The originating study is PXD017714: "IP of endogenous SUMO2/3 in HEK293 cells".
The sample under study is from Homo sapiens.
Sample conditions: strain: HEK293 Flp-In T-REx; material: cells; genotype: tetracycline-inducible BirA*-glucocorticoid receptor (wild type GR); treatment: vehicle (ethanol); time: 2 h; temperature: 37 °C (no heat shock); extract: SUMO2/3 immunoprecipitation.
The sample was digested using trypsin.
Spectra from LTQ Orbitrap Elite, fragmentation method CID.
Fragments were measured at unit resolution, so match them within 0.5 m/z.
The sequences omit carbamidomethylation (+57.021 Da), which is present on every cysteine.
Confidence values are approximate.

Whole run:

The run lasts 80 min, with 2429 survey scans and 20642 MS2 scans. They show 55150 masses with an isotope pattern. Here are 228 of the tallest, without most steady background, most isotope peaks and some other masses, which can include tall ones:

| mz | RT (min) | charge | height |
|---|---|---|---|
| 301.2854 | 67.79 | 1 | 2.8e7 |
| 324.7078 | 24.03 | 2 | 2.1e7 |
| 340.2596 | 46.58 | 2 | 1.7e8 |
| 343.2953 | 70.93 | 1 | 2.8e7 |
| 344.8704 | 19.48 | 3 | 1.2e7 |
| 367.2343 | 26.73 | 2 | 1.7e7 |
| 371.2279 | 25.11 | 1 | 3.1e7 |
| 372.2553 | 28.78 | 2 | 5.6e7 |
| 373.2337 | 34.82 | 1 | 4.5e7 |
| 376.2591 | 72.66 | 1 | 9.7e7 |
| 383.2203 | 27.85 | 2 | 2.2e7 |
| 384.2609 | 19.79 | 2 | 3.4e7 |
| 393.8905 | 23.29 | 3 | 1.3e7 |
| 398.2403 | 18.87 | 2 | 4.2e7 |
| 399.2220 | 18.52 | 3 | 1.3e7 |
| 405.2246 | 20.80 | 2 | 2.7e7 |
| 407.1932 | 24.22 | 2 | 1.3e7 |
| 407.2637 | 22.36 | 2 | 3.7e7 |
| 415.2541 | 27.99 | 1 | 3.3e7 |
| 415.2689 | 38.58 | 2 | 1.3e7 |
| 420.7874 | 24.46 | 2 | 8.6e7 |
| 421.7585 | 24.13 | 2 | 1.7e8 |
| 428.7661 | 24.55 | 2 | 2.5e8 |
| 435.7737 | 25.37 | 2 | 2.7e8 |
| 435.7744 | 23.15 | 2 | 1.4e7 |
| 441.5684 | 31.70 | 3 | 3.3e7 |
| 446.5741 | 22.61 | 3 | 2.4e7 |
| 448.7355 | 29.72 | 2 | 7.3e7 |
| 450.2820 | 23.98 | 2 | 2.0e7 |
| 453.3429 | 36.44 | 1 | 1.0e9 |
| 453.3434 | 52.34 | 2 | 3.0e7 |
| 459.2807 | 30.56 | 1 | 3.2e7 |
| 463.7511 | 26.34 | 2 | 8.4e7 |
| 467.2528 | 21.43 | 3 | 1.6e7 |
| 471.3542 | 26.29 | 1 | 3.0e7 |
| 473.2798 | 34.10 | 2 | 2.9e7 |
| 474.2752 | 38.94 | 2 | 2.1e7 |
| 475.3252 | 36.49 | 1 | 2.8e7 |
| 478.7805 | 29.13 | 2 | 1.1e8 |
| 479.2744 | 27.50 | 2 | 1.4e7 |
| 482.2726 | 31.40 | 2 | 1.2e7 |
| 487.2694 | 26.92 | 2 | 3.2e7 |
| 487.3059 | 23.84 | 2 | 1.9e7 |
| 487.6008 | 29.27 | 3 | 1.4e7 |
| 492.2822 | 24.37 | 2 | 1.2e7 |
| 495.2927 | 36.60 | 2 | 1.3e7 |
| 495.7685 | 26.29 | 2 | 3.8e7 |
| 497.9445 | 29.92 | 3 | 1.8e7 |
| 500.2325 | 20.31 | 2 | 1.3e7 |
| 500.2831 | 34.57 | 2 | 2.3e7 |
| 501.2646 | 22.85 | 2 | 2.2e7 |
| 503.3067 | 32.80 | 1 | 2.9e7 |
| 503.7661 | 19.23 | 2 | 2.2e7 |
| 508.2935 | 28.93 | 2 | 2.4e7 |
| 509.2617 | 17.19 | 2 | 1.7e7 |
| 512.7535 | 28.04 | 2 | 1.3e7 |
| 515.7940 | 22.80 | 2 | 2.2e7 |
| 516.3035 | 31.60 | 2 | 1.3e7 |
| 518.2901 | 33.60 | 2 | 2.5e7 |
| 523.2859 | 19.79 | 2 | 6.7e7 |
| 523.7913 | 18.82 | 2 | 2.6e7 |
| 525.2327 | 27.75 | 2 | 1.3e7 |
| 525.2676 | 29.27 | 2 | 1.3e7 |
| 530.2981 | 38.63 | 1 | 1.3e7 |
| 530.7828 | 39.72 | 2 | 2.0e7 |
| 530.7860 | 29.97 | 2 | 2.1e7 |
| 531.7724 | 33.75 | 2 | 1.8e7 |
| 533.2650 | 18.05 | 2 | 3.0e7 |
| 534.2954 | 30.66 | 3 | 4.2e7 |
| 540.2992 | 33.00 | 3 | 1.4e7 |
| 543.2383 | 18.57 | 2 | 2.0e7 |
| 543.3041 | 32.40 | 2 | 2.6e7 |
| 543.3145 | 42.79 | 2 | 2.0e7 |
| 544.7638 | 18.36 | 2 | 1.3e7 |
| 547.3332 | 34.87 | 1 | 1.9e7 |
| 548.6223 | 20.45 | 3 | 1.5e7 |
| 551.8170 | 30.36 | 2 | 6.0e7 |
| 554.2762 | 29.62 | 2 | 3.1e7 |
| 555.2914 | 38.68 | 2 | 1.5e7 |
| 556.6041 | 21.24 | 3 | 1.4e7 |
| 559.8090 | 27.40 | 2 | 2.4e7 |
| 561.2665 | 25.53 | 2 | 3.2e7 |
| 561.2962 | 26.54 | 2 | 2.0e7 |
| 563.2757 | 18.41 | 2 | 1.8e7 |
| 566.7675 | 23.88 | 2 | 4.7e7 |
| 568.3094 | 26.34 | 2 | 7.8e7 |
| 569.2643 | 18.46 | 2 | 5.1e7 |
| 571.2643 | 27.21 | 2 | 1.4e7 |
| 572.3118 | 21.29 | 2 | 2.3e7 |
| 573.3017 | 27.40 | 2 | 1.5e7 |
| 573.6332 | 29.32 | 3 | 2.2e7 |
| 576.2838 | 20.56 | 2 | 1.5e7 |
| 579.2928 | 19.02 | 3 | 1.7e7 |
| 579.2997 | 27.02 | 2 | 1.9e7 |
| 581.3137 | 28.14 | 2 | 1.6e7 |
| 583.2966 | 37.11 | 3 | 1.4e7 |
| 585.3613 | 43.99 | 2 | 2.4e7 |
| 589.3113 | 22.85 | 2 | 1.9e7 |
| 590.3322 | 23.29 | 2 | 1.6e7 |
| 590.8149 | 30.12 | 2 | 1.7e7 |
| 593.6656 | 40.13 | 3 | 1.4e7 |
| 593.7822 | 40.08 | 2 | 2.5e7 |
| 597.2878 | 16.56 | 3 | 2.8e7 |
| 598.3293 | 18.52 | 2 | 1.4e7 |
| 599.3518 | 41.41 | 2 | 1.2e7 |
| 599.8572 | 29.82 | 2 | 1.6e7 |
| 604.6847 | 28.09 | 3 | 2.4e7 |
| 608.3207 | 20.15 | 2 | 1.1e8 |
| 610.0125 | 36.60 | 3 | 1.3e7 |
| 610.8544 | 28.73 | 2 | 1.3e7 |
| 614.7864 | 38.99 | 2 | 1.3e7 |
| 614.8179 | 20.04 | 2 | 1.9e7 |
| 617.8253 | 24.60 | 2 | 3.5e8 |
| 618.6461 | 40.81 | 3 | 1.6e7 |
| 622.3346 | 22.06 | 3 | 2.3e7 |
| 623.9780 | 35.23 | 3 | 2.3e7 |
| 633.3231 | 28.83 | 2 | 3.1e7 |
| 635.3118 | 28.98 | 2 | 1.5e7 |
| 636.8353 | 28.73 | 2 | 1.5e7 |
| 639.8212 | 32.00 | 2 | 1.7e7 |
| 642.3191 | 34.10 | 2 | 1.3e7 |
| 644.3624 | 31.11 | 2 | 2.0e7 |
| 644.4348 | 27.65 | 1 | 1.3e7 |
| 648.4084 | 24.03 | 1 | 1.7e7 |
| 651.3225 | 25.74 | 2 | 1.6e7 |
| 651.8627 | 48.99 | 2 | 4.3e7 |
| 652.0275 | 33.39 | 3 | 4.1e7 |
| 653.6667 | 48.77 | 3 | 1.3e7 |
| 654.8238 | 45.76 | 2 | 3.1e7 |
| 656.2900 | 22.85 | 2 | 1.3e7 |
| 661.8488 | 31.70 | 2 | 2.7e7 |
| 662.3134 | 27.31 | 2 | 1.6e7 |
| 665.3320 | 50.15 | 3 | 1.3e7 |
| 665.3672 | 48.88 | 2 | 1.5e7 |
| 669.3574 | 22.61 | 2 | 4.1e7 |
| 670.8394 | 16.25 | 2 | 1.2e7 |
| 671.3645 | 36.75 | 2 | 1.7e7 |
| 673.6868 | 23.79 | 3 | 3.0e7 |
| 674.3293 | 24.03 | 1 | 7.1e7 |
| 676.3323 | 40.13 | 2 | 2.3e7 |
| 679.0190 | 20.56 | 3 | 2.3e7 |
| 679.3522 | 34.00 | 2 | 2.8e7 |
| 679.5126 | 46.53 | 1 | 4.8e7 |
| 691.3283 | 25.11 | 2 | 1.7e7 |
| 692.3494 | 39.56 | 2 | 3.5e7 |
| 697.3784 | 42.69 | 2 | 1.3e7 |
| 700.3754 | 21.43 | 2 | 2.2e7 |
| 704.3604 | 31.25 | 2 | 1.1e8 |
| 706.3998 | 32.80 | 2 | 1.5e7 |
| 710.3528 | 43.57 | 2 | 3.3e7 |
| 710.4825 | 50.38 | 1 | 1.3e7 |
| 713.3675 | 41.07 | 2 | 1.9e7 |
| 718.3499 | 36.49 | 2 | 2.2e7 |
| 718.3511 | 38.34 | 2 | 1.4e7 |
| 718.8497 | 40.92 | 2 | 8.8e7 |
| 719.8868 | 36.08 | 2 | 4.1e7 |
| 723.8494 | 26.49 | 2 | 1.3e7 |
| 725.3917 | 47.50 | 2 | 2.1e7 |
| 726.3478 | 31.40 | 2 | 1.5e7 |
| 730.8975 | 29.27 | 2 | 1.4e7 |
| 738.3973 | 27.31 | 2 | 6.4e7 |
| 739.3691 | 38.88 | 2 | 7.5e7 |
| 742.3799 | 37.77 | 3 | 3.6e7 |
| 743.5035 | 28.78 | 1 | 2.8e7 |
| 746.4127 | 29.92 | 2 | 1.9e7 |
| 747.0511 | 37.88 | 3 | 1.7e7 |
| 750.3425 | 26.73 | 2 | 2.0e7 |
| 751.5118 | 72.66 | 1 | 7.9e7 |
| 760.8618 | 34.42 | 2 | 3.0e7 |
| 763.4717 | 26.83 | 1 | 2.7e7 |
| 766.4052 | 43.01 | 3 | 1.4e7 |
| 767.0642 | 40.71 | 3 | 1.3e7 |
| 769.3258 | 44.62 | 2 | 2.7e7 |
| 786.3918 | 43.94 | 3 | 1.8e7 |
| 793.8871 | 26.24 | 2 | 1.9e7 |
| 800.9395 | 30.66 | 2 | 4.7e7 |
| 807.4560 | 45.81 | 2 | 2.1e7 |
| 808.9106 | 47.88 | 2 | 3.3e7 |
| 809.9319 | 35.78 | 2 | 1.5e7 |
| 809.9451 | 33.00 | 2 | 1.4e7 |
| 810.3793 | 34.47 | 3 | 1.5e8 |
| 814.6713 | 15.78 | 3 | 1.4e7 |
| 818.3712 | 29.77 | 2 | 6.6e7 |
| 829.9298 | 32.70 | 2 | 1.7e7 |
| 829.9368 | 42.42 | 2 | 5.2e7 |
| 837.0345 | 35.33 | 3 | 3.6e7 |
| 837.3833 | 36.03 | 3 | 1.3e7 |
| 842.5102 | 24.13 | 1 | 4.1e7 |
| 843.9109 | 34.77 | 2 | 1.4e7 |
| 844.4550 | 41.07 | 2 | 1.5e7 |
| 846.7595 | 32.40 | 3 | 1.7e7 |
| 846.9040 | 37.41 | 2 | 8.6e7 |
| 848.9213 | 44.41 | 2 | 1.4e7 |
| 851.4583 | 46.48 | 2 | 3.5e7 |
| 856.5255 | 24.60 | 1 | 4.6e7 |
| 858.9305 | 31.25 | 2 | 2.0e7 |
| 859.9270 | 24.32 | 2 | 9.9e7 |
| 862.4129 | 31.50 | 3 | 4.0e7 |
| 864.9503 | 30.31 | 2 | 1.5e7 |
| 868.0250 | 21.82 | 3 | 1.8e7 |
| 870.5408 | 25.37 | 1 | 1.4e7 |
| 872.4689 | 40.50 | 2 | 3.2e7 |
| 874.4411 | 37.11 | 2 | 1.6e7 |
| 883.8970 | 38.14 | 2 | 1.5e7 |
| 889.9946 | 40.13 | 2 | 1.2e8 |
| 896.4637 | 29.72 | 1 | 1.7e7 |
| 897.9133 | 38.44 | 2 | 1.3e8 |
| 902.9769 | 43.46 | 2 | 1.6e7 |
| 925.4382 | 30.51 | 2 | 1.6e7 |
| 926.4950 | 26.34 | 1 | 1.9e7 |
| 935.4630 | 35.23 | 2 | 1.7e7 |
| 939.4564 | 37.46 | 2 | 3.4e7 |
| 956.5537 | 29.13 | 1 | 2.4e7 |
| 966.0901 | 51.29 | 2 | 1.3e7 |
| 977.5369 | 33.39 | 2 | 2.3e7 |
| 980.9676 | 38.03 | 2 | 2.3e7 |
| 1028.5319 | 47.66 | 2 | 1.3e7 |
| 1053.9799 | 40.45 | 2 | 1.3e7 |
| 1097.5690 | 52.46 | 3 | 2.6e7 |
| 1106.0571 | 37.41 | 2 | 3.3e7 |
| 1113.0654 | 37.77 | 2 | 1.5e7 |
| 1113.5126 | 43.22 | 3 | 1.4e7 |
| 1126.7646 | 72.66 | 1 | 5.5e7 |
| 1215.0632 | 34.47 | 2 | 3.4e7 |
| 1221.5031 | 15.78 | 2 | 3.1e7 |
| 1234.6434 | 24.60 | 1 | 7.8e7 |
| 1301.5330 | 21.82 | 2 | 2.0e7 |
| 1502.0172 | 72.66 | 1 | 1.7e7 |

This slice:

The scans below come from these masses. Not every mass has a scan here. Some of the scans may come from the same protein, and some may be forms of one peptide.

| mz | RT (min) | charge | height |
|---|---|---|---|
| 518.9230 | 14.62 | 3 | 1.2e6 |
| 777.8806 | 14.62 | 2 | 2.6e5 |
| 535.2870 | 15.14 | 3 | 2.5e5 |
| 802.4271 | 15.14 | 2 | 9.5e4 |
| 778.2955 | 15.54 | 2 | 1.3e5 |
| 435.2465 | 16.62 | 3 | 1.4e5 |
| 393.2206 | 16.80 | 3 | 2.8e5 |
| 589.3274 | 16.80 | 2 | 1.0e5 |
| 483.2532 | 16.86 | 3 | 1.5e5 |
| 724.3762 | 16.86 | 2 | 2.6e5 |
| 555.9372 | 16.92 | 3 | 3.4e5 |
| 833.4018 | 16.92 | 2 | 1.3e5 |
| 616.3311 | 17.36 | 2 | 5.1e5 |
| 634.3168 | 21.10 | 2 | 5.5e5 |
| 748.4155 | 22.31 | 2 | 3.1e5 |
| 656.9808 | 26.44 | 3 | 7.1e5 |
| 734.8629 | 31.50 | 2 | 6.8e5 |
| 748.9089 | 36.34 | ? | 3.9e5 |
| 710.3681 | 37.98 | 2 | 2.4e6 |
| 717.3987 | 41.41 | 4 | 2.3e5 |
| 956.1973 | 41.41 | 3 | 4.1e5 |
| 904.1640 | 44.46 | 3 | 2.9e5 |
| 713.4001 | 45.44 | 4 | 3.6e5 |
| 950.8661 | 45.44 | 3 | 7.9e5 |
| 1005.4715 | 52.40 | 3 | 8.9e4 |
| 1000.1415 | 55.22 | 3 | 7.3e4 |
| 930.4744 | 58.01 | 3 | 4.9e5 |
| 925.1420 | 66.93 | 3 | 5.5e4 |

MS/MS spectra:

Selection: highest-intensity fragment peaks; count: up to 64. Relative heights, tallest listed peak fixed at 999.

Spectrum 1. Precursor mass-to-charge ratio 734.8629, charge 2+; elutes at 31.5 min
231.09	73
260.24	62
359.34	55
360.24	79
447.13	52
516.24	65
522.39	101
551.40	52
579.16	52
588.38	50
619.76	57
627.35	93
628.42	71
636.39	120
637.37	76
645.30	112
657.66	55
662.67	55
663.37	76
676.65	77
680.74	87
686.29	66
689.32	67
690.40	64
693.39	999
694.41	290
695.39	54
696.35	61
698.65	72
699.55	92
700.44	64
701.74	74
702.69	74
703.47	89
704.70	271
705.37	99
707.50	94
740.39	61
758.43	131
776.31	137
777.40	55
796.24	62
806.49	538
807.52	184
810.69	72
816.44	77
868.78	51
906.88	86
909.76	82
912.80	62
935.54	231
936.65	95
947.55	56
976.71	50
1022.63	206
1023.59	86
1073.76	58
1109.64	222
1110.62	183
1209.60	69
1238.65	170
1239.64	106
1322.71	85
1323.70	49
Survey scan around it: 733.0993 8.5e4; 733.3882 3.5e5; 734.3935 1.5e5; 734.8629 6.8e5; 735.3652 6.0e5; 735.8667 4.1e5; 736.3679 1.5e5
Ions assigned: 260.24 (y2 +IK) | 359.34 (y3 +V) | 522.39 (y4 +Y) | 636.39 (y5 +N) | 693.39 (y6 +G) | 806.49 (y7 +L) | 935.54 (y8 +E) | 1022.63 (y9 +S) | 1109.64 (y10 +S) | 1238.65 (y11 +E) | 619.76 (y11++) | 231.09 (b2 +TE) | 360.24 (b3 +E) | 447.13 (b4 +S) | 663.37 (b6 +SE) | 776.31 (b7 +L) | 947.55 (b9 +GN) | 1209.60 (b11 +YV) | 1322.71 (b12 +I) | 516.24 (b5-H2O) | 645.30 (b6-H2O) | 758.43 (b7-H2O) | 694.41 (y6 13C) | 777.40 (b7 13C) | 807.52 (y7 13C) | 936.65 (y8 13C) | 1023.59 (y9 13C) | 1110.62 (y10 13C) | 1239.64 (y11 13C) | 1323.70 (b12 13C)
Interpretation: TEESSELGNYVIK
Est. probability: 99%
Lower-ranked matches: n/a
From: YEATS domain-containing protein 2 (YEATS2, Q9ULM3)

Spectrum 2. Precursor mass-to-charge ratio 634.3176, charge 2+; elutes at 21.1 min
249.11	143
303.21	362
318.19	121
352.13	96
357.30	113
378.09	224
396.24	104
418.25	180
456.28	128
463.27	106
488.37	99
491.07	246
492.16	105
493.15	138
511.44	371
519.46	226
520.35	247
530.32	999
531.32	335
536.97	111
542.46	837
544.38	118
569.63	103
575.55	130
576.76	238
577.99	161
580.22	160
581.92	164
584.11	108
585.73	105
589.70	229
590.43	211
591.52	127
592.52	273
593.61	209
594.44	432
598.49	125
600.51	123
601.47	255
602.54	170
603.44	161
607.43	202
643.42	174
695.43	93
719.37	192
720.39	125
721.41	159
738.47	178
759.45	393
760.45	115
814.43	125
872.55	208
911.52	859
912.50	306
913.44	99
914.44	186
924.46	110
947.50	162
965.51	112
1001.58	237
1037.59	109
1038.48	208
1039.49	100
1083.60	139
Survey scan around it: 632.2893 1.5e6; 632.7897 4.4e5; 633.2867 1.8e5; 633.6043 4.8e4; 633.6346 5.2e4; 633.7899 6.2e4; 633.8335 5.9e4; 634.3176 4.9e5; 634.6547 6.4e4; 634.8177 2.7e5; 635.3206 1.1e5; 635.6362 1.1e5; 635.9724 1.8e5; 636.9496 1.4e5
Ions assigned: 303.21 (y2 +QR) | 418.25 (y3 +D) | 759.45 (y6 +EVI) | 872.55 (y7 +I) | 1001.58 (y8 +E) | 396.24 (b3 +EHE) | 965.51 (b8) | 249.11 (b2-H2O) | 378.09 (b3-H2O) | 719.37 (b6-H2O) | 947.50 (b8-H2O) | 760.45 (y6 13C)
Interpretation: EHEIEVIDQR
Est. probability: 99%
Lower-ranked matches: n/a
From: YEATS domain-containing protein 2 (YEATS2, Q9ULM3)

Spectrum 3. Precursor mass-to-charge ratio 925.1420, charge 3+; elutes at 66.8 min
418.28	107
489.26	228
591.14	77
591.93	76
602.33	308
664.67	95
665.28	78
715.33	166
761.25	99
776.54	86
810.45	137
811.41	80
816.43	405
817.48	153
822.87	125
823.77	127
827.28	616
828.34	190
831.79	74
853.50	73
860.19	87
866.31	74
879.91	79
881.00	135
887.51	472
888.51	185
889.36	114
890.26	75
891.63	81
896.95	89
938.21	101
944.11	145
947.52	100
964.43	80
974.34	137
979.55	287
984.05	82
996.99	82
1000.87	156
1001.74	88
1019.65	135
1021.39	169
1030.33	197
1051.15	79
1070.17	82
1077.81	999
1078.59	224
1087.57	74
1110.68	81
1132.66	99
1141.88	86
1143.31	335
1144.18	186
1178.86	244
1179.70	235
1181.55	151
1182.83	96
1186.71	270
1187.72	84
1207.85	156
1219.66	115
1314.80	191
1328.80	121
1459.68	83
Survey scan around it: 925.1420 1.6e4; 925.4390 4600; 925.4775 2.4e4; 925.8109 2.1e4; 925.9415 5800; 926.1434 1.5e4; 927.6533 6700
Ions assigned: 418.28 (y4) | 489.26 (y5 +A) | 602.33 (y6 +L) | 715.33 (y7 +I) | 816.43 (y8 +T) | 887.51 (y9 +A) | 1186.71 (y12 +GEI) | 1314.80 (y13 +Q) | 827.28 (b8) | 1181.55 (b11 +PWA) | 1459.68 (b13 +FM) | 822.87 (b15++ +QG) | 944.11 (b17++ +EI) | 979.55 (b18++ +A) | 1143.31 (b21++ +TIL) | 1178.86 (b22++ +A) | 1077.81 (b20-H2O++) | 817.48 (y8 13C) | 828.34 (b8 13C) | 888.51 (y9 13C) | 1187.72 (y12 13C)
Interpretation: CPLVGSNVPWAFMQGEIATILAGDVK
Est. probability: 99%
Lower-ranked matches: n/a
From: Interferon regulatory factor 2-binding protein 2 (IRF2BP2, Q7Z5L9) (or a close relative)

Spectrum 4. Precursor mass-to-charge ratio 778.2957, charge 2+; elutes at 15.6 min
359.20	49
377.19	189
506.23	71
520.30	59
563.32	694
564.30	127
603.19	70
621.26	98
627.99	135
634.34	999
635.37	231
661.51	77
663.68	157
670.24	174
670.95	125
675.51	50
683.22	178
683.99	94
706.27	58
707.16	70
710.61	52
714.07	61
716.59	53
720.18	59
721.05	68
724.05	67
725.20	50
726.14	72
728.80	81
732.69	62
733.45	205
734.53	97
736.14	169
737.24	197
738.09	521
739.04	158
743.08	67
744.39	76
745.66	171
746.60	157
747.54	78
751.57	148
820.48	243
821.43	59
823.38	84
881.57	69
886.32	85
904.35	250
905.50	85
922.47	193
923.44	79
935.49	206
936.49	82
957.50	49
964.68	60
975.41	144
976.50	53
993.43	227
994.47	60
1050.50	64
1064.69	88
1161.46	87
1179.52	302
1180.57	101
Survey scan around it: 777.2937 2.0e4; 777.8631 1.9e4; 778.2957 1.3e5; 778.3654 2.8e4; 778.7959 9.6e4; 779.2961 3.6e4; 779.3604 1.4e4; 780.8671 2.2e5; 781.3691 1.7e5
Ions assigned: 506.23 (y4) | 563.32 (y5 +G) | 634.34 (y6 +A) | 733.45 (y7 +V) | 820.48 (y8 +S) | 935.49 (y9 +D) | 1179.52 (y11 +DE) | 670.24 (y12++ +C) | 721.05 (y13++ +T) | 621.26 (b5) | 736.14 (b6 +D) | 823.38 (b7 +S) | 922.47 (b8 +V) | 993.43 (b9 +A) | 1050.50 (b10 +G) | 603.19 (b5-H2O) | 904.35 (b8-H2O) | 975.41 (b9-H2O) | 1161.46 (b11-H2O) | 377.19 (b3 or y3) | 564.30 (y5 13C) | 635.37 (y6 13C) | 734.53 (y7 13C) | 821.43 (y8 13C) | 905.50 (b8-H2O 13C) | 923.44 (b8 13C) | 936.49 (y9 13C) | 976.50 (b9-H2O 13C) | 994.47 (b9 13C) | 1180.57 (y11 13C)
Interpretation: DTCDEDSVAGESDR
Est. probability: 99%
Lower-ranked matches: n/a
From: BCL11 transcription factor A (BCL11A, Q9H165)

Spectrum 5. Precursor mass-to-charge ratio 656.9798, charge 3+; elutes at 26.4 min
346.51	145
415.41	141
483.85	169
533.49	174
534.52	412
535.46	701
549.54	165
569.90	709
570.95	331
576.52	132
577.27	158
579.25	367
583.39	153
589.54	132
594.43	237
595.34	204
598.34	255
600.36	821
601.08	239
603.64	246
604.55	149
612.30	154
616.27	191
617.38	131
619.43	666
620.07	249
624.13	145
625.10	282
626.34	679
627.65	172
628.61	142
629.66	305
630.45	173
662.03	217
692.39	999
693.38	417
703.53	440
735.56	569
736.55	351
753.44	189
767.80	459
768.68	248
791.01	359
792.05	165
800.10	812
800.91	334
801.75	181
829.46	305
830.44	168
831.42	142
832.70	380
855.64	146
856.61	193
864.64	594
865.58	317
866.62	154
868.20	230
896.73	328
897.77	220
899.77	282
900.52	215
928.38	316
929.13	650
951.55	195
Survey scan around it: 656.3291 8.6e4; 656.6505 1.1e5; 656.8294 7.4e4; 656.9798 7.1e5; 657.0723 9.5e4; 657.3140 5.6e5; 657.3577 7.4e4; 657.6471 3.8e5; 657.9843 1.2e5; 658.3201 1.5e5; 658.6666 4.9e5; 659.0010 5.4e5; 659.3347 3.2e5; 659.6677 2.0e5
Ions assigned: 692.39 (y6) | 829.46 (y7 +H) | 415.41 (y7++) | 483.85 (y8++ +H) | 534.52 (y9++ +T) | 569.90 (y10++ +A) | 626.34 (y11++ +L) | 662.03 (y12++ +A) | 735.56 (y13++ +M[+15.9949]) | 800.10 (y14++ +E) | 864.64 (y15++ +E) | 899.77 (y16++ +A) | 928.38 (y17++ +G) | 693.38 (y6 13C) | 830.44 (y7 13C)
Interpretation: LGAEEM[+15.9949]ALATHHPSAFDR
Est. probability: 99%
Lower-ranked matches: n/a
From: BCL11 transcription factor A (BCL11A, Q9H165)

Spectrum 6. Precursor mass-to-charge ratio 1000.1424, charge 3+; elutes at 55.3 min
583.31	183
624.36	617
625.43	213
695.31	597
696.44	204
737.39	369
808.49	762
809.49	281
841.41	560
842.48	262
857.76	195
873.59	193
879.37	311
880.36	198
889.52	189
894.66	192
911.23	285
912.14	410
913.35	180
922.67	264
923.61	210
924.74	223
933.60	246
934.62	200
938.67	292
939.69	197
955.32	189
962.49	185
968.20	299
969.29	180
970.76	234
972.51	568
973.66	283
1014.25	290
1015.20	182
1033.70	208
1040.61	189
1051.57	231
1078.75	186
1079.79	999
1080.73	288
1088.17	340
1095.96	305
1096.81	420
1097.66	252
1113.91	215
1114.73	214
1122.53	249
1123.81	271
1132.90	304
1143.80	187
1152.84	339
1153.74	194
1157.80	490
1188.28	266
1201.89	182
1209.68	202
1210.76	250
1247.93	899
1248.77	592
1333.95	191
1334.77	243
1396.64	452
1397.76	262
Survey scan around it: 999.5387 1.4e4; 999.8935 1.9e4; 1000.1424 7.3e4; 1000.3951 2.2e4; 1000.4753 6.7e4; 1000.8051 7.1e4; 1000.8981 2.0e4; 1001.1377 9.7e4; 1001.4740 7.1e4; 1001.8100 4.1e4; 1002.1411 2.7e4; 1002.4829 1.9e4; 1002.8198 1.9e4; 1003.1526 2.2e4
Ions assigned: 624.36 (y6) | 695.31 (y7 +A) | 808.49 (y8 +L) | 1122.53 (y10 +QW) | 1209.68 (y11 +S) | 1014.25 (y18++) | 1079.79 (y19++ +M) | 1247.93 (y23++) | 841.41 (b8) | 972.51 (b9 +M) | 1095.96 (b19++) | 1152.84 (b20++ +L) | 1188.28 (b21++ +A) | 1333.95 (b24++ +GYA) | 1051.57 (b10-H2O) | 1143.80 (b20-H2O++) | 625.43 (y6 13C) | 696.44 (y7 13C) | 809.49 (y8 13C) | 842.48 (b8 13C) | 973.66 (b9 13C)
Interpretation: EFDLPPAAMPNTENVYSQWLAGYAASR
Est. probability: 90%
Lower-ranked matches: n/a
From: BCL11 transcription factor A (BCL11A, Q9H165)

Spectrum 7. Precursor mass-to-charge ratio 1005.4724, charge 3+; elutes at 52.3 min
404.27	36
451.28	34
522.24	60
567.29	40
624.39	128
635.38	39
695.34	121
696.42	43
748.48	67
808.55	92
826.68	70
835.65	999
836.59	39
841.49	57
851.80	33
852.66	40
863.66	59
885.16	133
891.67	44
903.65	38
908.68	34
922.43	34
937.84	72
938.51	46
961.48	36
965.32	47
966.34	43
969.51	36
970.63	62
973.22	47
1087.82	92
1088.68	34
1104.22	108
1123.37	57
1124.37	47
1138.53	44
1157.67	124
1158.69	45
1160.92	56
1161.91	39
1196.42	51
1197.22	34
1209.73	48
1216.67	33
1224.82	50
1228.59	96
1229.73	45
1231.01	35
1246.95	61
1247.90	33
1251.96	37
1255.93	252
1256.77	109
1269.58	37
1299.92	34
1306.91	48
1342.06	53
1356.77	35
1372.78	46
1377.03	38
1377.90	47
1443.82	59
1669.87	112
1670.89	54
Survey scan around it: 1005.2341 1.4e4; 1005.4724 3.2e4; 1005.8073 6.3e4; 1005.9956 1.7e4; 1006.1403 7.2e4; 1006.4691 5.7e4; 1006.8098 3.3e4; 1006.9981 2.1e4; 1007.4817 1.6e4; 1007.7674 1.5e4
Compared with scan 6, the neutral mass is about 15.99 Da heavier. Recurring here: that scan's b8, y6, y7, y8 and y11. Shifted by that mass, divided by the ion's charge: scan 6's b19++ to 1104.22, y19++ to 1087.82, y23++ to 1255.93.
Ions assigned: 404.27 (y4) | 567.29 (y5 +Y) | 624.39 (y6 +G) | 695.34 (y7 +A) | 808.55 (y8 +L) | 1209.73 (y11 +SQW) | 1372.78 (y12 +Y) | 908.68 (y16++) | 1087.82 (y19++ +M[+15.9949]PN) | 1123.37 (y20++ +A) | 1255.93 (y23++ +PPA) | 841.49 (b8) | 903.65 (b16++) | 1104.22 (b19++ +SQW) | 1224.82 (b22++ +LAG) | 696.42 (y7 13C)
Interpretation: EFDLPPAAM[+15.9949]PNTENVYSQWLAGYAASR
Est. probability: 99%
Lower-ranked matches: n/a
From: BCL11 transcription factor A (BCL11A, Q9H165)

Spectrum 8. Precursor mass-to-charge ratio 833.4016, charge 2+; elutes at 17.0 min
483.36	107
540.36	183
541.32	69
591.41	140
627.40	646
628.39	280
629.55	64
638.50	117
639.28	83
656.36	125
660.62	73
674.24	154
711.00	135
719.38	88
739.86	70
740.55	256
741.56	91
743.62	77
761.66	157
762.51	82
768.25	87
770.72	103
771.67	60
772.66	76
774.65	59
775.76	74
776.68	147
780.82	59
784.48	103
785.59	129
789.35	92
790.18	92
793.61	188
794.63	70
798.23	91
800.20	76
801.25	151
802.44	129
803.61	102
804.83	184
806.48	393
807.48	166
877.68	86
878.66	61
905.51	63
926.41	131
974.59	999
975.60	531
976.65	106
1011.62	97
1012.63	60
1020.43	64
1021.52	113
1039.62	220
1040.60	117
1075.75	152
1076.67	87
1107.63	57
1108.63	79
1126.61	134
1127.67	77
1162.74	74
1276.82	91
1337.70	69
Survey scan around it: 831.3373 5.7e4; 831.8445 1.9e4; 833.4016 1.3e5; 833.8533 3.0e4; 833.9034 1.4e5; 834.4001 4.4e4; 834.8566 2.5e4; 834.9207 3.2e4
Ions assigned: 483.36 (y5) | 540.36 (y6 +G) | 627.40 (y7 +S) | 740.55 (y8 +I) | 877.68 (y9 +H) | 974.59 (y10 +P) | 1075.75 (y11 +T) | 1162.74 (y12 +S) | 1276.82 (y14 +GG) | 711.00 (y16++ +GS) | 761.66 (y17++ +T) | 790.18 (y18++ +G) | 591.41 (b8) | 789.35 (b10 +TP) | 926.41 (b11 +H) | 1039.62 (b12 +I) | 1126.61 (b13 +S) | 1337.70 (b16 +GPG) | 1021.52 (b12-H2O) | 1108.63 (b13-H2O) | 541.32 (y6 13C) | 628.39 (y7 13C) | 741.56 (y8 13C) | 878.66 (y9 13C) | 975.60 (y10 13C) | 1040.60 (b12 13C) | 1076.67 (y11 13C) | 1127.67 (b13 13C)
Interpretation: SGTGSGGSTPHISGPGPGR
Est. probability: 99%
Lower-ranked matches: n/a
From: BCL11 transcription factor A (BCL11A, Q9H165)

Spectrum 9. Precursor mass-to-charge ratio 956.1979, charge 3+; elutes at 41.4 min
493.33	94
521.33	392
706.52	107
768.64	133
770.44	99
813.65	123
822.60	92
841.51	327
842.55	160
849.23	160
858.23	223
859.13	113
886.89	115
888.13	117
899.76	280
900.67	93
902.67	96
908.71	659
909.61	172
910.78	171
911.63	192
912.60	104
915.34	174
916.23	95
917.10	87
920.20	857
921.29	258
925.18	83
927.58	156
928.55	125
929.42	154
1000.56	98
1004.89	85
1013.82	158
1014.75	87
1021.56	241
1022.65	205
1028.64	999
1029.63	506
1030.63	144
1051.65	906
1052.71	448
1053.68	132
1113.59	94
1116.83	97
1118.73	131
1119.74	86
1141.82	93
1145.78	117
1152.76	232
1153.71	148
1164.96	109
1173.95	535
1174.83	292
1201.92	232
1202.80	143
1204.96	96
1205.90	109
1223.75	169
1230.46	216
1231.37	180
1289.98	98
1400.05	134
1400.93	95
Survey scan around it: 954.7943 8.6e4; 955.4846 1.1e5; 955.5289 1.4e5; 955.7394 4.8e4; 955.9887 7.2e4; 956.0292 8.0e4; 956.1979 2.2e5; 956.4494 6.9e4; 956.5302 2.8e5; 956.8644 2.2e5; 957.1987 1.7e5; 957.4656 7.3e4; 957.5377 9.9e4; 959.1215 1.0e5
Ions assigned: 841.51 (y9) | 1051.65 (y11 +PL) | 1152.76 (y12 +T) | 1223.75 (y13 +A) | 920.20 (y19++) | 1173.95 (y24++) | 521.33 (b5) | 1028.64 (b10) | 858.23 (b17++) | 908.71 (b18++ +T) | 1013.82 (b20++ +PL) | 1204.96 (b24++) | 1289.98 (b26++ +GL) | 813.65 (b16-H2O++) | 493.33 (a5) | 822.60 (b16++ or b25+++) | 842.55 (y9 13C) | 1029.63 (b10 13C) | 1052.71 (y11 13C) | 1153.71 (y12 13C)
Interpretation: RGHAVPPTLVPLM[+15.9949]NGSATPLPTALGLGGR
Est. probability: 90%
Lower-ranked matches: n/a
From: Interferon regulatory factor 2-binding protein 2 (IRF2BP2, Q7Z5L9)

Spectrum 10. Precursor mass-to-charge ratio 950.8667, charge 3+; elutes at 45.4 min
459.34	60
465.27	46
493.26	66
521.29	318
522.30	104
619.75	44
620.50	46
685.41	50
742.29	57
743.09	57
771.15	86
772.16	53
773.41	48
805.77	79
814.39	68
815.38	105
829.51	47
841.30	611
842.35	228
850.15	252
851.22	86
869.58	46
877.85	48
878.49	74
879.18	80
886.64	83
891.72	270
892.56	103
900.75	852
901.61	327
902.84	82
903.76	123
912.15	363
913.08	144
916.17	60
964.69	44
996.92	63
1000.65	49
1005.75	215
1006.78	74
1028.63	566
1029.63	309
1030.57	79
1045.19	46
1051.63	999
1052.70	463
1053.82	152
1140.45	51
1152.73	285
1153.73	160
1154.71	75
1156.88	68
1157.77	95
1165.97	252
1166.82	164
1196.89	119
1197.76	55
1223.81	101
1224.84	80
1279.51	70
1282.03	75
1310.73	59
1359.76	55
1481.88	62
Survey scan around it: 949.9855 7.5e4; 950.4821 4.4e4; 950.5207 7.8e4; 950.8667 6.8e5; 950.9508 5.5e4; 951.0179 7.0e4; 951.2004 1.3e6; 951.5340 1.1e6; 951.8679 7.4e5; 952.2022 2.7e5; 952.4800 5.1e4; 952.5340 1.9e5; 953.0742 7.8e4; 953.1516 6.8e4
Against scan 9, this peptide measures about 15.99 Da lighter. The peaks in common include scan 9's b5, b10, y11, y12 and y13. Shifted by that mass, divided by the ion's charge: that scan's b17++ to 850.15, b18++ to 900.75, b20++ to 1005.75, b24++ to 1196.89, y19++ to 912.15.
Ions assigned: 459.34 (y5) | 1051.63 (y11) | 1152.73 (y12 +T) | 1223.81 (y13 +A) | 1481.88 (y16 +NGS) | 912.15 (y19++ +PLM) | 1165.97 (y24++) | 521.29 (b5) | 465.27 (b9++) | 1028.63 (b10 +V) | 685.41 (b13++ +PLM) | 771.15 (b15++ +NG) | 814.39 (b16++ +S) | 850.15 (b17++ +A) | 900.75 (b18++ +T) | 1005.75 (b20++ +PL) | 1196.89 (b24++) | 891.72 (b18-H2O++) | 1045.19 (b21-H2O++) | 1000.65 (a10) | 522.30 (b5 13C) | 1029.63 (b10 13C) | 1052.70 (y11 13C) | 1153.73 (y12 13C) | 1224.84 (y13 13C)
Interpretation: RGHAVPPTLVPLMNGSATPLPTALGLGGR
Est. probability: 99%
Lower-ranked matches: n/a
From: Interferon regulatory factor 2-binding protein 2 (IRF2BP2, Q7Z5L9)

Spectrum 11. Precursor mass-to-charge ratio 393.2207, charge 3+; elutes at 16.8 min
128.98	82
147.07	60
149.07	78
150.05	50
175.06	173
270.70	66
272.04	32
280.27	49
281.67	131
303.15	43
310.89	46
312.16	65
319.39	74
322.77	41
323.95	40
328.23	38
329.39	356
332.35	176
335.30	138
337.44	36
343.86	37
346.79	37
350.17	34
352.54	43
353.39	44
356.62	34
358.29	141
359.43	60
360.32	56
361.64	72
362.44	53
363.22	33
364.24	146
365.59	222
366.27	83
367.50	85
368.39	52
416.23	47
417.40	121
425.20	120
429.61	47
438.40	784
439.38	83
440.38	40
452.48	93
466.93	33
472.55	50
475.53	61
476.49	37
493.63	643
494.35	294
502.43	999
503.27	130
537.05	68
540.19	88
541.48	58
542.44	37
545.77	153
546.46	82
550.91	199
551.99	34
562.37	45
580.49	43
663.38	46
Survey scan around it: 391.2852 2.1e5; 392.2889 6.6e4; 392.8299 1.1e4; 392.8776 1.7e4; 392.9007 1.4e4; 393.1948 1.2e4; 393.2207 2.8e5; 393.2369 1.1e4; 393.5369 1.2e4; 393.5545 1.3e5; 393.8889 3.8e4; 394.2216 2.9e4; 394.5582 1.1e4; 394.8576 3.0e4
Ions assigned: 312.16 (y2 +HR) | 425.20 (y3 +L) | 562.37 (y4 +H) | 281.67 (y4++) | 663.38 (y5 +T) | 332.35 (y5++) | 438.40 (y7++ +LV) | 545.77 (y9++ +SQ) | 364.24 (y9+++) | 303.15 (b3 +SSQ) | 416.23 (b4 +L) | 147.07 (a2) | 175.06 (y1 or b2) | 329.39 (y8-H2O+++ or b9-H2O+++) | 335.30 (b9+++ or y8+++) | 502.43 (y8++ or b9++)
Interpretation: SSQLVTHLHR
Est. probability: 99%
Lower-ranked matches: n/a
From: Class E basic helix-loop-helix protein 40 (BHLHE40, O14503)

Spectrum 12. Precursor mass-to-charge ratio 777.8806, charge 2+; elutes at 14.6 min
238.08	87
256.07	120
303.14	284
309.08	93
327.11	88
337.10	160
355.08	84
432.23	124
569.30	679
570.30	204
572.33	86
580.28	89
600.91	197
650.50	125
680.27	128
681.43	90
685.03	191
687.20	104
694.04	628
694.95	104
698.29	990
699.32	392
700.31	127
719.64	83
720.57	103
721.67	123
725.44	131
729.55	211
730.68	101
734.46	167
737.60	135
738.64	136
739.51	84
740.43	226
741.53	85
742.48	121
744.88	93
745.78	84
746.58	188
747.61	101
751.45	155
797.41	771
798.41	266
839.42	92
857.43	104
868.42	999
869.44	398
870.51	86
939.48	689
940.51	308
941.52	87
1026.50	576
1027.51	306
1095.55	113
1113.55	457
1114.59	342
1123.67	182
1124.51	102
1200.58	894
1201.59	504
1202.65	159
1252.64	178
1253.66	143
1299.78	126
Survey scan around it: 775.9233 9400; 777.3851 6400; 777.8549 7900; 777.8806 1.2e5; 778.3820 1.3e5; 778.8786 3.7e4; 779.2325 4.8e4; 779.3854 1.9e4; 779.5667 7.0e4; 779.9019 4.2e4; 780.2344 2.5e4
Ions assigned: 303.14 (y2 +QR) | 432.23 (y3 +E) | 569.30 (y4 +H) | 698.29 (y5 +E) | 797.41 (y6 +V) | 868.42 (y7 +A) | 939.48 (y8 +A) | 1026.50 (y9 +S) | 1113.55 (y10 +S) | 1200.58 (y11 +S) | 600.91 (y11++) | 1299.78 (y12 +V) | 650.50 (y12++) | 694.04 (y13++ +S) | 729.55 (y14++ +A) | 256.07 (b3 +PAS) | 355.08 (b4 +V) | 687.20 (b8) | 857.43 (b10 +AV) | 1123.67 (b12 +EH) | 1252.64 (b13 +E) | 238.08 (b3-H2O) | 740.43 (b9-H2O) | 839.42 (b10-H2O) | 1095.55 (y10-H2O or a12) | 570.30 (y4 13C) | 699.32 (y5 13C) | 741.53 (b9-H2O 13C) | 798.41 (y6 13C) | 869.44 (y7 13C) | 940.51 (y8 13C) | 1027.51 (y9 13C) | 1114.59 (y10 13C) | 1124.51 (b12 13C) | 1201.59 (y11 13C) | 1253.66 (b13 13C)
Interpretation: PASVSSSAAVEHEQR
Est. probability: 99%
Lower-ranked matches: n/a
From: Interferon regulatory factor 2-binding protein 2 (IRF2BP2, Q7Z5L9)

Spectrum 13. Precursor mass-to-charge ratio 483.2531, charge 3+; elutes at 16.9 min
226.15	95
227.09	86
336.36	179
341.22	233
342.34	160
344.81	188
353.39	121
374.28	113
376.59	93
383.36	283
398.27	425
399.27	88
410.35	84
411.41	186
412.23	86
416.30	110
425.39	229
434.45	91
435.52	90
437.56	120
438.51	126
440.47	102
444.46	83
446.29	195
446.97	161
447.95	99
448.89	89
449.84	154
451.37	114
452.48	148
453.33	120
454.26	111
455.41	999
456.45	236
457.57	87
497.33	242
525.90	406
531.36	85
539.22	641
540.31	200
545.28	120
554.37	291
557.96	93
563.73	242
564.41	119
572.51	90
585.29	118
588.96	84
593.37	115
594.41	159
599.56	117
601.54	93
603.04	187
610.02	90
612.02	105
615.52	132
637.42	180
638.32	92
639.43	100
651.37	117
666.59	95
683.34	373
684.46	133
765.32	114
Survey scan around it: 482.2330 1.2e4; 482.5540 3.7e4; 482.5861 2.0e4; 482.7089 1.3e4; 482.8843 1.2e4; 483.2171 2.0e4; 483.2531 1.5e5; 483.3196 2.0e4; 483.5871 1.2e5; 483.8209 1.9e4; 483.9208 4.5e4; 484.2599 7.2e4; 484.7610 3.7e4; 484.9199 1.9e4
Ions assigned: 341.22 (y3 +PPK) | 398.27 (y4 +G) | 497.33 (y5 +V) | 683.34 (y7 +GE) | 455.41 (y9++ +PE) | 612.02 (y12++ +SPE) | 226.15 (b2 +KP) | 539.22 (b5 +SPE) | 765.32 (b7 +PE) | 383.36 (b7++) | 525.90 (b10++ +GEV) | 554.37 (b11++ +G) | 603.04 (b12++ or y12-H2O++) | 651.37 (b13++ or y13-H2O++) | 399.27 (y4 13C) | 540.31 (b5 13C) | 684.46 (y7 13C)
Interpretation: KPSPEPEGEVGPPK
Est. probability: 99%
Lower-ranked matches: n/a
From: Interferon regulatory factor 2-binding protein 2 (IRF2BP2, Q7Z5L9)

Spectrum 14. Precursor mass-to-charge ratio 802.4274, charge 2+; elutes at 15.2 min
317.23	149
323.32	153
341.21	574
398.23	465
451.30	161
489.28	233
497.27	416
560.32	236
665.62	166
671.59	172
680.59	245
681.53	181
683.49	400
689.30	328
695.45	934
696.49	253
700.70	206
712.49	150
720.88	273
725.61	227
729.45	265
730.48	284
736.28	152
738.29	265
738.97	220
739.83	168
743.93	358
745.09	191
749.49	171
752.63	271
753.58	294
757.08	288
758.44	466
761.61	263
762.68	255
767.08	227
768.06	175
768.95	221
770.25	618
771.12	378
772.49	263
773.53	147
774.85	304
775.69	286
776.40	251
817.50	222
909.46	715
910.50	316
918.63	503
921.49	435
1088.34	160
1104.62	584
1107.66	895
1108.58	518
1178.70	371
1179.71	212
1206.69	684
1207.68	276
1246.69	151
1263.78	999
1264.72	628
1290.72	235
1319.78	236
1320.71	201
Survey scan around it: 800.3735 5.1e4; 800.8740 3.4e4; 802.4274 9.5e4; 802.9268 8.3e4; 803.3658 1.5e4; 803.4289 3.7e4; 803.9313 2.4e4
Against scan 13, the neutral mass is about 156.10 Da heavier. Shared peaks include scan 13's y3, y4, y5 and y7. Moved by the same mass: that scan's b5 to 695.45 (b6 here), b7 to 921.49 (b8 here).
Ions assigned: 341.21 (y3 +PPK) | 398.23 (y4 +G) | 497.27 (y5 +V) | 683.49 (y7 +GE) | 909.46 (y9 +PE) | 1319.78 (y13) | 695.45 (b6) | 921.49 (b8 +PE) | 1107.66 (b10 +GE) | 1206.69 (b11 +V) | 1263.78 (b12 +G) | 729.45 (b14++ +PP) | 323.32 (y3-H2O) | 451.30 (b4-H2O) | 1246.69 (b12-NH3) | 696.49 (b6 13C) | 910.50 (y9 13C) | 1108.58 (b10 13C) | 1207.68 (b11 13C) | 1264.72 (b12 13C) | 1320.71 (y13 13C)
Interpretation: RKPSPEPEGEVGPPK
Est. probability: 99%
Lower-ranked matches: n/a
From: Interferon regulatory factor 2-binding protein 2 (IRF2BP2, Q7Z5L9)

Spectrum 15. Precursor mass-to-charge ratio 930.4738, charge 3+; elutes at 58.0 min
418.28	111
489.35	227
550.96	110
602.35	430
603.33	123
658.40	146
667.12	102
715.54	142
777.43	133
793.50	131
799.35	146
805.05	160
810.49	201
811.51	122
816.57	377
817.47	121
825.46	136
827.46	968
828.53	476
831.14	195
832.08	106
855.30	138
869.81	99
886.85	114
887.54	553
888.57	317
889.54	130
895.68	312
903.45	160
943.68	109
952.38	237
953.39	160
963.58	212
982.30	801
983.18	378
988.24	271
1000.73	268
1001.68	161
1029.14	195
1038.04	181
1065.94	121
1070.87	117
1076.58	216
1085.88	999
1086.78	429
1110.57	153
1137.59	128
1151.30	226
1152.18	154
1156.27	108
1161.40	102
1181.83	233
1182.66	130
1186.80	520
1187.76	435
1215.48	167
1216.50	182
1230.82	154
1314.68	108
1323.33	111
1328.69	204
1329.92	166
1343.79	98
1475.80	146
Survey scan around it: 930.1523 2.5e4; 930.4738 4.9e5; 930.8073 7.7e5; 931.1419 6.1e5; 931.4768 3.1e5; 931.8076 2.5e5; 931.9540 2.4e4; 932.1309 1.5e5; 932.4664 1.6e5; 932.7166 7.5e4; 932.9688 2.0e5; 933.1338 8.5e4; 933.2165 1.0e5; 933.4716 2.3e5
Relative to scan 3, this peptide measures about 16.00 Da heavier. Shared peaks include scan 3's b8, y4, y5, y6, y7, y8, y9 and y12. Shifted by that mass, divided by the ion's charge: that scan's b13 to 1475.80, b15++ to 831.14, b21++ to 1151.30.
Ions assigned: 418.28 (y4) | 489.35 (y5 +A) | 602.35 (y6 +L) | 715.54 (y7 +I) | 816.57 (y8 +T) | 887.54 (y9 +A) | 1000.73 (y10 +I) | 1186.80 (y12 +GE) | 805.05 (y15++ +FM[+15.9949]Q) | 982.30 (y18++ +PWA) | 827.46 (b8) | 1110.57 (b10 +PW) | 1328.69 (b12 +AF) | 1475.80 (b13 +M[+15.9949]) | 831.14 (b15++ +QG) | 895.68 (b16++ +E) | 1038.04 (b19++ +IAT) | 1151.30 (b21++ +IL) | 1215.48 (b23++ +AG) | 810.49 (b8-NH3) | 793.50 (b14-H2O++) | 1029.14 (b19-H2O++) | 1085.88 (b20-H2O++) | 603.33 (y6 13C) | 811.51 (b8-NH3 13C) | 817.47 (y8 13C) | 828.53 (b8 13C) | 888.57 (y9 13C) | 1001.68 (y10 13C) | 1187.76 (y12 13C)
Interpretation: CPLVGSNVPWAFM[+15.9949]QGEIATILAGDVK
Est. probability: 99%
Lower-ranked matches: n/a
From: Interferon regulatory factor 2-binding protein 2 (IRF2BP2, Q7Z5L9) (or a close relative)

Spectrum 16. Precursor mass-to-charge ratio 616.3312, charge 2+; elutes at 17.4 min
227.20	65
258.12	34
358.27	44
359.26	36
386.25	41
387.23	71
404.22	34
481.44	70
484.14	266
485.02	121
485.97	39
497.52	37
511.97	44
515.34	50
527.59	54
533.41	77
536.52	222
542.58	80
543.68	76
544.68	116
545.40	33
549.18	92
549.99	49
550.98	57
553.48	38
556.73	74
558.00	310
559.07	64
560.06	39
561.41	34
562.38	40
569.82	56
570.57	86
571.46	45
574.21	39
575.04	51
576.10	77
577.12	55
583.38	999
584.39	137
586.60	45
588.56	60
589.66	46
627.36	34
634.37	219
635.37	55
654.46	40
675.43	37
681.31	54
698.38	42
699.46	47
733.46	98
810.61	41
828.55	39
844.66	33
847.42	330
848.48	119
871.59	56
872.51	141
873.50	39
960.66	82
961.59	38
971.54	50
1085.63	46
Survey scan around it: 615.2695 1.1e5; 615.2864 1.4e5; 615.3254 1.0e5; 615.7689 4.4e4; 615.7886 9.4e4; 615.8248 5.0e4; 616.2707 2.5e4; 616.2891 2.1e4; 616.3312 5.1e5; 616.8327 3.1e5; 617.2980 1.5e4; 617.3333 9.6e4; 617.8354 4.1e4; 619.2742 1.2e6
Ions assigned: 404.22 (y3 +KEK) | 533.41 (y4 +E) | 960.66 (y8) | 699.46 (b7) | 828.55 (b8 +E) | 1085.63 (b10 +KE) | 386.25 (y3-H2O) | 387.23 (y3-NH3) | 515.34 (y4-H2O) | 871.59 (y7-H2O) | 872.51 (y7-NH3) | 810.61 (b8-H2O) | 873.50 (y7-NH3 13C) | 961.59 (y8 13C)
Interpretation: LGTALQDEKEK
Est. probability: 70%
Lower-ranked matches: n/a
From: Bridge-like lipid transfer protein family member 1 (BLTP1, Q2LD37), if the peptide is right

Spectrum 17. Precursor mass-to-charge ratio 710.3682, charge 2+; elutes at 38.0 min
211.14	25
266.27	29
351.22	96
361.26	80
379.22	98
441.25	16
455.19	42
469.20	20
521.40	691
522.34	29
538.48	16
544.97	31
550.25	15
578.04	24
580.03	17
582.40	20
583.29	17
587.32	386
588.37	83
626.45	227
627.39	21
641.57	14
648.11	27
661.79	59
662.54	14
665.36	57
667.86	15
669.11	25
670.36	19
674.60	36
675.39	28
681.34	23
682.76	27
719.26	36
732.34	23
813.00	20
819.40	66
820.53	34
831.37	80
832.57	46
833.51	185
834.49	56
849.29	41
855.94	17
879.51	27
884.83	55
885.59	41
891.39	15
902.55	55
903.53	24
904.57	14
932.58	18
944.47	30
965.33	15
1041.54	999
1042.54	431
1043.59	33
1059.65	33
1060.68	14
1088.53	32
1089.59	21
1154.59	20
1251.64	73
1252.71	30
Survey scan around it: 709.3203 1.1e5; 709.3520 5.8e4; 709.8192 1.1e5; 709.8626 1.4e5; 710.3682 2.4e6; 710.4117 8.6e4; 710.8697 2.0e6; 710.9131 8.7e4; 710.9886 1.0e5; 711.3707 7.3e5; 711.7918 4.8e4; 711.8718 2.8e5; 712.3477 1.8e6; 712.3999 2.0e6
Ions assigned: 587.32 (y4) | 831.37 (y6 +ED) | 944.47 (y7 +I) | 1041.54 (y8 +P) | 521.40 (y8++) | 1154.59 (y9 +I) | 578.04 (y9++) | 1251.64 (y10 +P) | 626.45 (y10++) | 266.27 (b3 +PAP) | 379.22 (b4 +I) | 833.51 (b8) | 1059.65 (b10 +PE) | 351.22 (a4) | 902.55 (a9) | 361.26 (y2 or b4-H2O) | 588.37 (y4 13C) | 832.57 (y6 13C) | 834.49 (b8 13C) | 1042.54 (y8 13C) | 1060.68 (b10 13C) | 1252.71 (y10 13C)
Interpretation: PAPIPIEDPEWR
Est. probability: 99%
Lower-ranked matches: n/a
From: Homeobox-containing protein 1 (HMBOX1, Q6NT76)

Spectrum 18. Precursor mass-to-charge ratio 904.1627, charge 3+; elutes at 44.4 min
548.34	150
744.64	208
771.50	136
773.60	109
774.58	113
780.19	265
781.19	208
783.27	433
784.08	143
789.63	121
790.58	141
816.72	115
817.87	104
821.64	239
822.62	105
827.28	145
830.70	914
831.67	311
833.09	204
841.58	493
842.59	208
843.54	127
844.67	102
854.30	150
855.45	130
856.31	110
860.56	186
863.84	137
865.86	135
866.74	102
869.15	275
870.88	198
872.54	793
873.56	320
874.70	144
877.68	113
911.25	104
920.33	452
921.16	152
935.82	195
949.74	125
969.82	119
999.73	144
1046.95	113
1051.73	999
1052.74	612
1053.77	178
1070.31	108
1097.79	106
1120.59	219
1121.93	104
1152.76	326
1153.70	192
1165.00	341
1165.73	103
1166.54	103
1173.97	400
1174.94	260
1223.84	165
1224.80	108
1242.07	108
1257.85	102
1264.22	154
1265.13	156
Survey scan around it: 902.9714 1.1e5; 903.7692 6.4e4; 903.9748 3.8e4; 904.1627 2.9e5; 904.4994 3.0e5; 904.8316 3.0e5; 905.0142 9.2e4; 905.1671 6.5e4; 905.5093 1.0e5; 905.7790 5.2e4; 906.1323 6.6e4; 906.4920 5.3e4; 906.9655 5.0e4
Against scan 9, the neutral mass is about 156.11 Da lighter. Recurring here: that scan's y9, y11, y12, y13, y19++ and y24++. Shifted by that mass, divided by the ion's charge: that scan's b10 to 872.54 (b9 here), b17++ to 780.19 (b16++ here), b18++ to 830.70 (b17++ here), b20++ to 935.82 (b19++ here).
Ions assigned: 841.58 (y9) | 1051.73 (y11 +PL) | 1152.76 (y12 +T) | 1223.84 (y13 +A) | 920.33 (y19++) | 969.82 (y20++ +V) | 1173.97 (y24++) | 773.60 (b8) | 872.54 (b9 +V) | 780.19 (b16++) | 830.70 (b17++ +T) | 935.82 (b19++ +PL) | 1070.31 (b22++ +PTA) | 744.64 (b15++ or y8) | 842.59 (y9 13C) | 873.56 (b9 13C) | 1052.74 (y11 13C) | 1153.70 (y12 13C) | 1224.80 (y13 13C)
Interpretation: GHAVPPTLVPLM[+15.9949]NGSATPLPTALGLGGR
Est. probability: 90%
Lower-ranked matches: n/a
From: Interferon regulatory factor 2-binding protein 2 (IRF2BP2, Q7Z5L9)

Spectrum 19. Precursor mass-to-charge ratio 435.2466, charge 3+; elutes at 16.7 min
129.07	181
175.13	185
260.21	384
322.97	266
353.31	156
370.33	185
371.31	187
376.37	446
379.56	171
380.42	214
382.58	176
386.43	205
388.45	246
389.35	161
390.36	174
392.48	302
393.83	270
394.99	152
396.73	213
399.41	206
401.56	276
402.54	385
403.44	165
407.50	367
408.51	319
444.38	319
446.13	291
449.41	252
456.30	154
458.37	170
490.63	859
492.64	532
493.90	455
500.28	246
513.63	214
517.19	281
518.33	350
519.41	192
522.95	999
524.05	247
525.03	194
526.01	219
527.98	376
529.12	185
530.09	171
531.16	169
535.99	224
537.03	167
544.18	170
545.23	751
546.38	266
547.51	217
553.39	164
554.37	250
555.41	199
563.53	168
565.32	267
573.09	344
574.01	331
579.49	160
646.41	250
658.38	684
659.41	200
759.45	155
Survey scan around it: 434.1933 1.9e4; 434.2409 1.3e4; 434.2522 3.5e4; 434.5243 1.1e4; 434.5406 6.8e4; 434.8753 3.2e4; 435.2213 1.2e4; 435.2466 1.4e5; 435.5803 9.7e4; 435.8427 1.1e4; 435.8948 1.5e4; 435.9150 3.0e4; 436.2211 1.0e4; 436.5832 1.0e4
Ions assigned: 260.21 (y2 +IK) | 518.33 (y4 +EE) | 646.41 (y5 +K) | 759.45 (y6 +I) | 380.42 (y6++) | 446.13 (b4) | 545.23 (b5 +V) | 658.38 (b6 +I) | 393.83 (b7++ +K) | 458.37 (b8++ +E) | 522.95 (b9++ +E) | 579.49 (b10++ +I) | 500.28 (y4-H2O) | 449.41 (b8-H2O++) | 129.07 (y1-H2O or a1) | 546.38 (b5 13C) | 659.41 (b6 13C)
Interpretation: RDSSVIKEEIK
Est. probability: 99%
Lower-ranked matches: n/a
From: Homeobox-containing protein 1 (HMBOX1, Q6NT76)

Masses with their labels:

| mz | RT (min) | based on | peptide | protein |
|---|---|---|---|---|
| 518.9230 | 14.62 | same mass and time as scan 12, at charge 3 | PASVSSSAAVEHEQR | IRF2BP2 |
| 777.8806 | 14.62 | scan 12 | PASVSSSAAVEHEQR | IRF2BP2 |
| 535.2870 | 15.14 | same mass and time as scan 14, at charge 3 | RKPSPEPEGEVGPPK | IRF2BP2 |
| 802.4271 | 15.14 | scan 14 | RKPSPEPEGEVGPPK | IRF2BP2 |
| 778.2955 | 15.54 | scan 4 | DTCDEDSVAGESDR | BCL11A |
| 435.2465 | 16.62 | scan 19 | RDSSVIKEEIK | HMBOX1 |
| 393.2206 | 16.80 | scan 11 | SSQLVTHLHR | BHLHE40 |
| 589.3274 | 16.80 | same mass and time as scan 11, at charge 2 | SSQLVTHLHR | BHLHE40 |
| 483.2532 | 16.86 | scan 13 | KPSPEPEGEVGPPK | IRF2BP2 |
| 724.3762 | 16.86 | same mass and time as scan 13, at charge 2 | KPSPEPEGEVGPPK | IRF2BP2 |
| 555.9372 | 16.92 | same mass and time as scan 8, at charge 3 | SGTGSGGSTPHISGPGPGR | BCL11A |
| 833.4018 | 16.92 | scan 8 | SGTGSGGSTPHISGPGPGR | BCL11A |
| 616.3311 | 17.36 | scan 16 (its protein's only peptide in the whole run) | LGTALQDEKEK (uncertain) | BLTP1, if the peptide is right (rests on one peptide) |
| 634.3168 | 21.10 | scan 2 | EHEIEVIDQR | YEATS2 |
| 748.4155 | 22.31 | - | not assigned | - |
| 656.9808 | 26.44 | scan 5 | LGAEEM[+15.9949]ALATHHPSAFDR | BCL11A |
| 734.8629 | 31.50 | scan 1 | TEESSELGNYVIK | YEATS2 |
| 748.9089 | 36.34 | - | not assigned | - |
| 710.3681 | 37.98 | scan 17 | PAPIPIEDPEWR | HMBOX1 |
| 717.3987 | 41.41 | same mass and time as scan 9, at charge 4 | RGHAVPPTLVPLM[+15.9949]NGSATPLPTALGLGGR | IRF2BP2 |
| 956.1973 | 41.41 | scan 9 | RGHAVPPTLVPLM[+15.9949]NGSATPLPTALGLGGR | IRF2BP2 |
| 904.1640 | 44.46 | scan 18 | GHAVPPTLVPLM[+15.9949]NGSATPLPTALGLGGR | IRF2BP2 |
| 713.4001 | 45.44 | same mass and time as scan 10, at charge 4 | RGHAVPPTLVPLMNGSATPLPTALGLGGR | IRF2BP2 |
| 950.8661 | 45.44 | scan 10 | RGHAVPPTLVPLMNGSATPLPTALGLGGR | IRF2BP2 |
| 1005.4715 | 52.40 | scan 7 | EFDLPPAAM[+15.9949]PNTENVYSQWLAGYAASR | BCL11A |
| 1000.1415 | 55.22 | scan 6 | EFDLPPAAMPNTENVYSQWLAGYAASR | BCL11A |
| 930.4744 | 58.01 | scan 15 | CPLVGSNVPWAFM[+15.9949]QGEIATILAGDVK | IRF2BP2 (or a close relative) |
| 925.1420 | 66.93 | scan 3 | CPLVGSNVPWAFMQGEIATILAGDVK | IRF2BP2 (or a close relative) |

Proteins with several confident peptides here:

- Scans 1 and 2: 2 peptides of YEATS domain-containing protein 2 (YEATS2, Q9ULM3). These scans cover residues 58-67 and 1131-1143 of its 1422 residues.
- Scans 3, 9, 10, 12, 13, 14, 15 and 18: 6 peptides of Interferon regulatory factor 2-binding protein 2 (IRF2BP2, Q7Z5L9). These scans cover residues 180-208, 238-252, 357-371 and 555-580 of its 587 residues. 1 of the peptides could also come from a close relative.
- Scans 4, 5, 6, 7 and 8: 4 peptides of BCL11 transcription factor A (BCL11A, Q9H165). These scans cover residues 282-299, 583-596, 641-667 and 714-732 of its 835 residues.
- Scans 17 and 19: 2 peptides of Homeobox-containing protein 1 (HMBOX1, Q6NT76). These scans cover residues 168-178 and 240-251 of its 420 residues.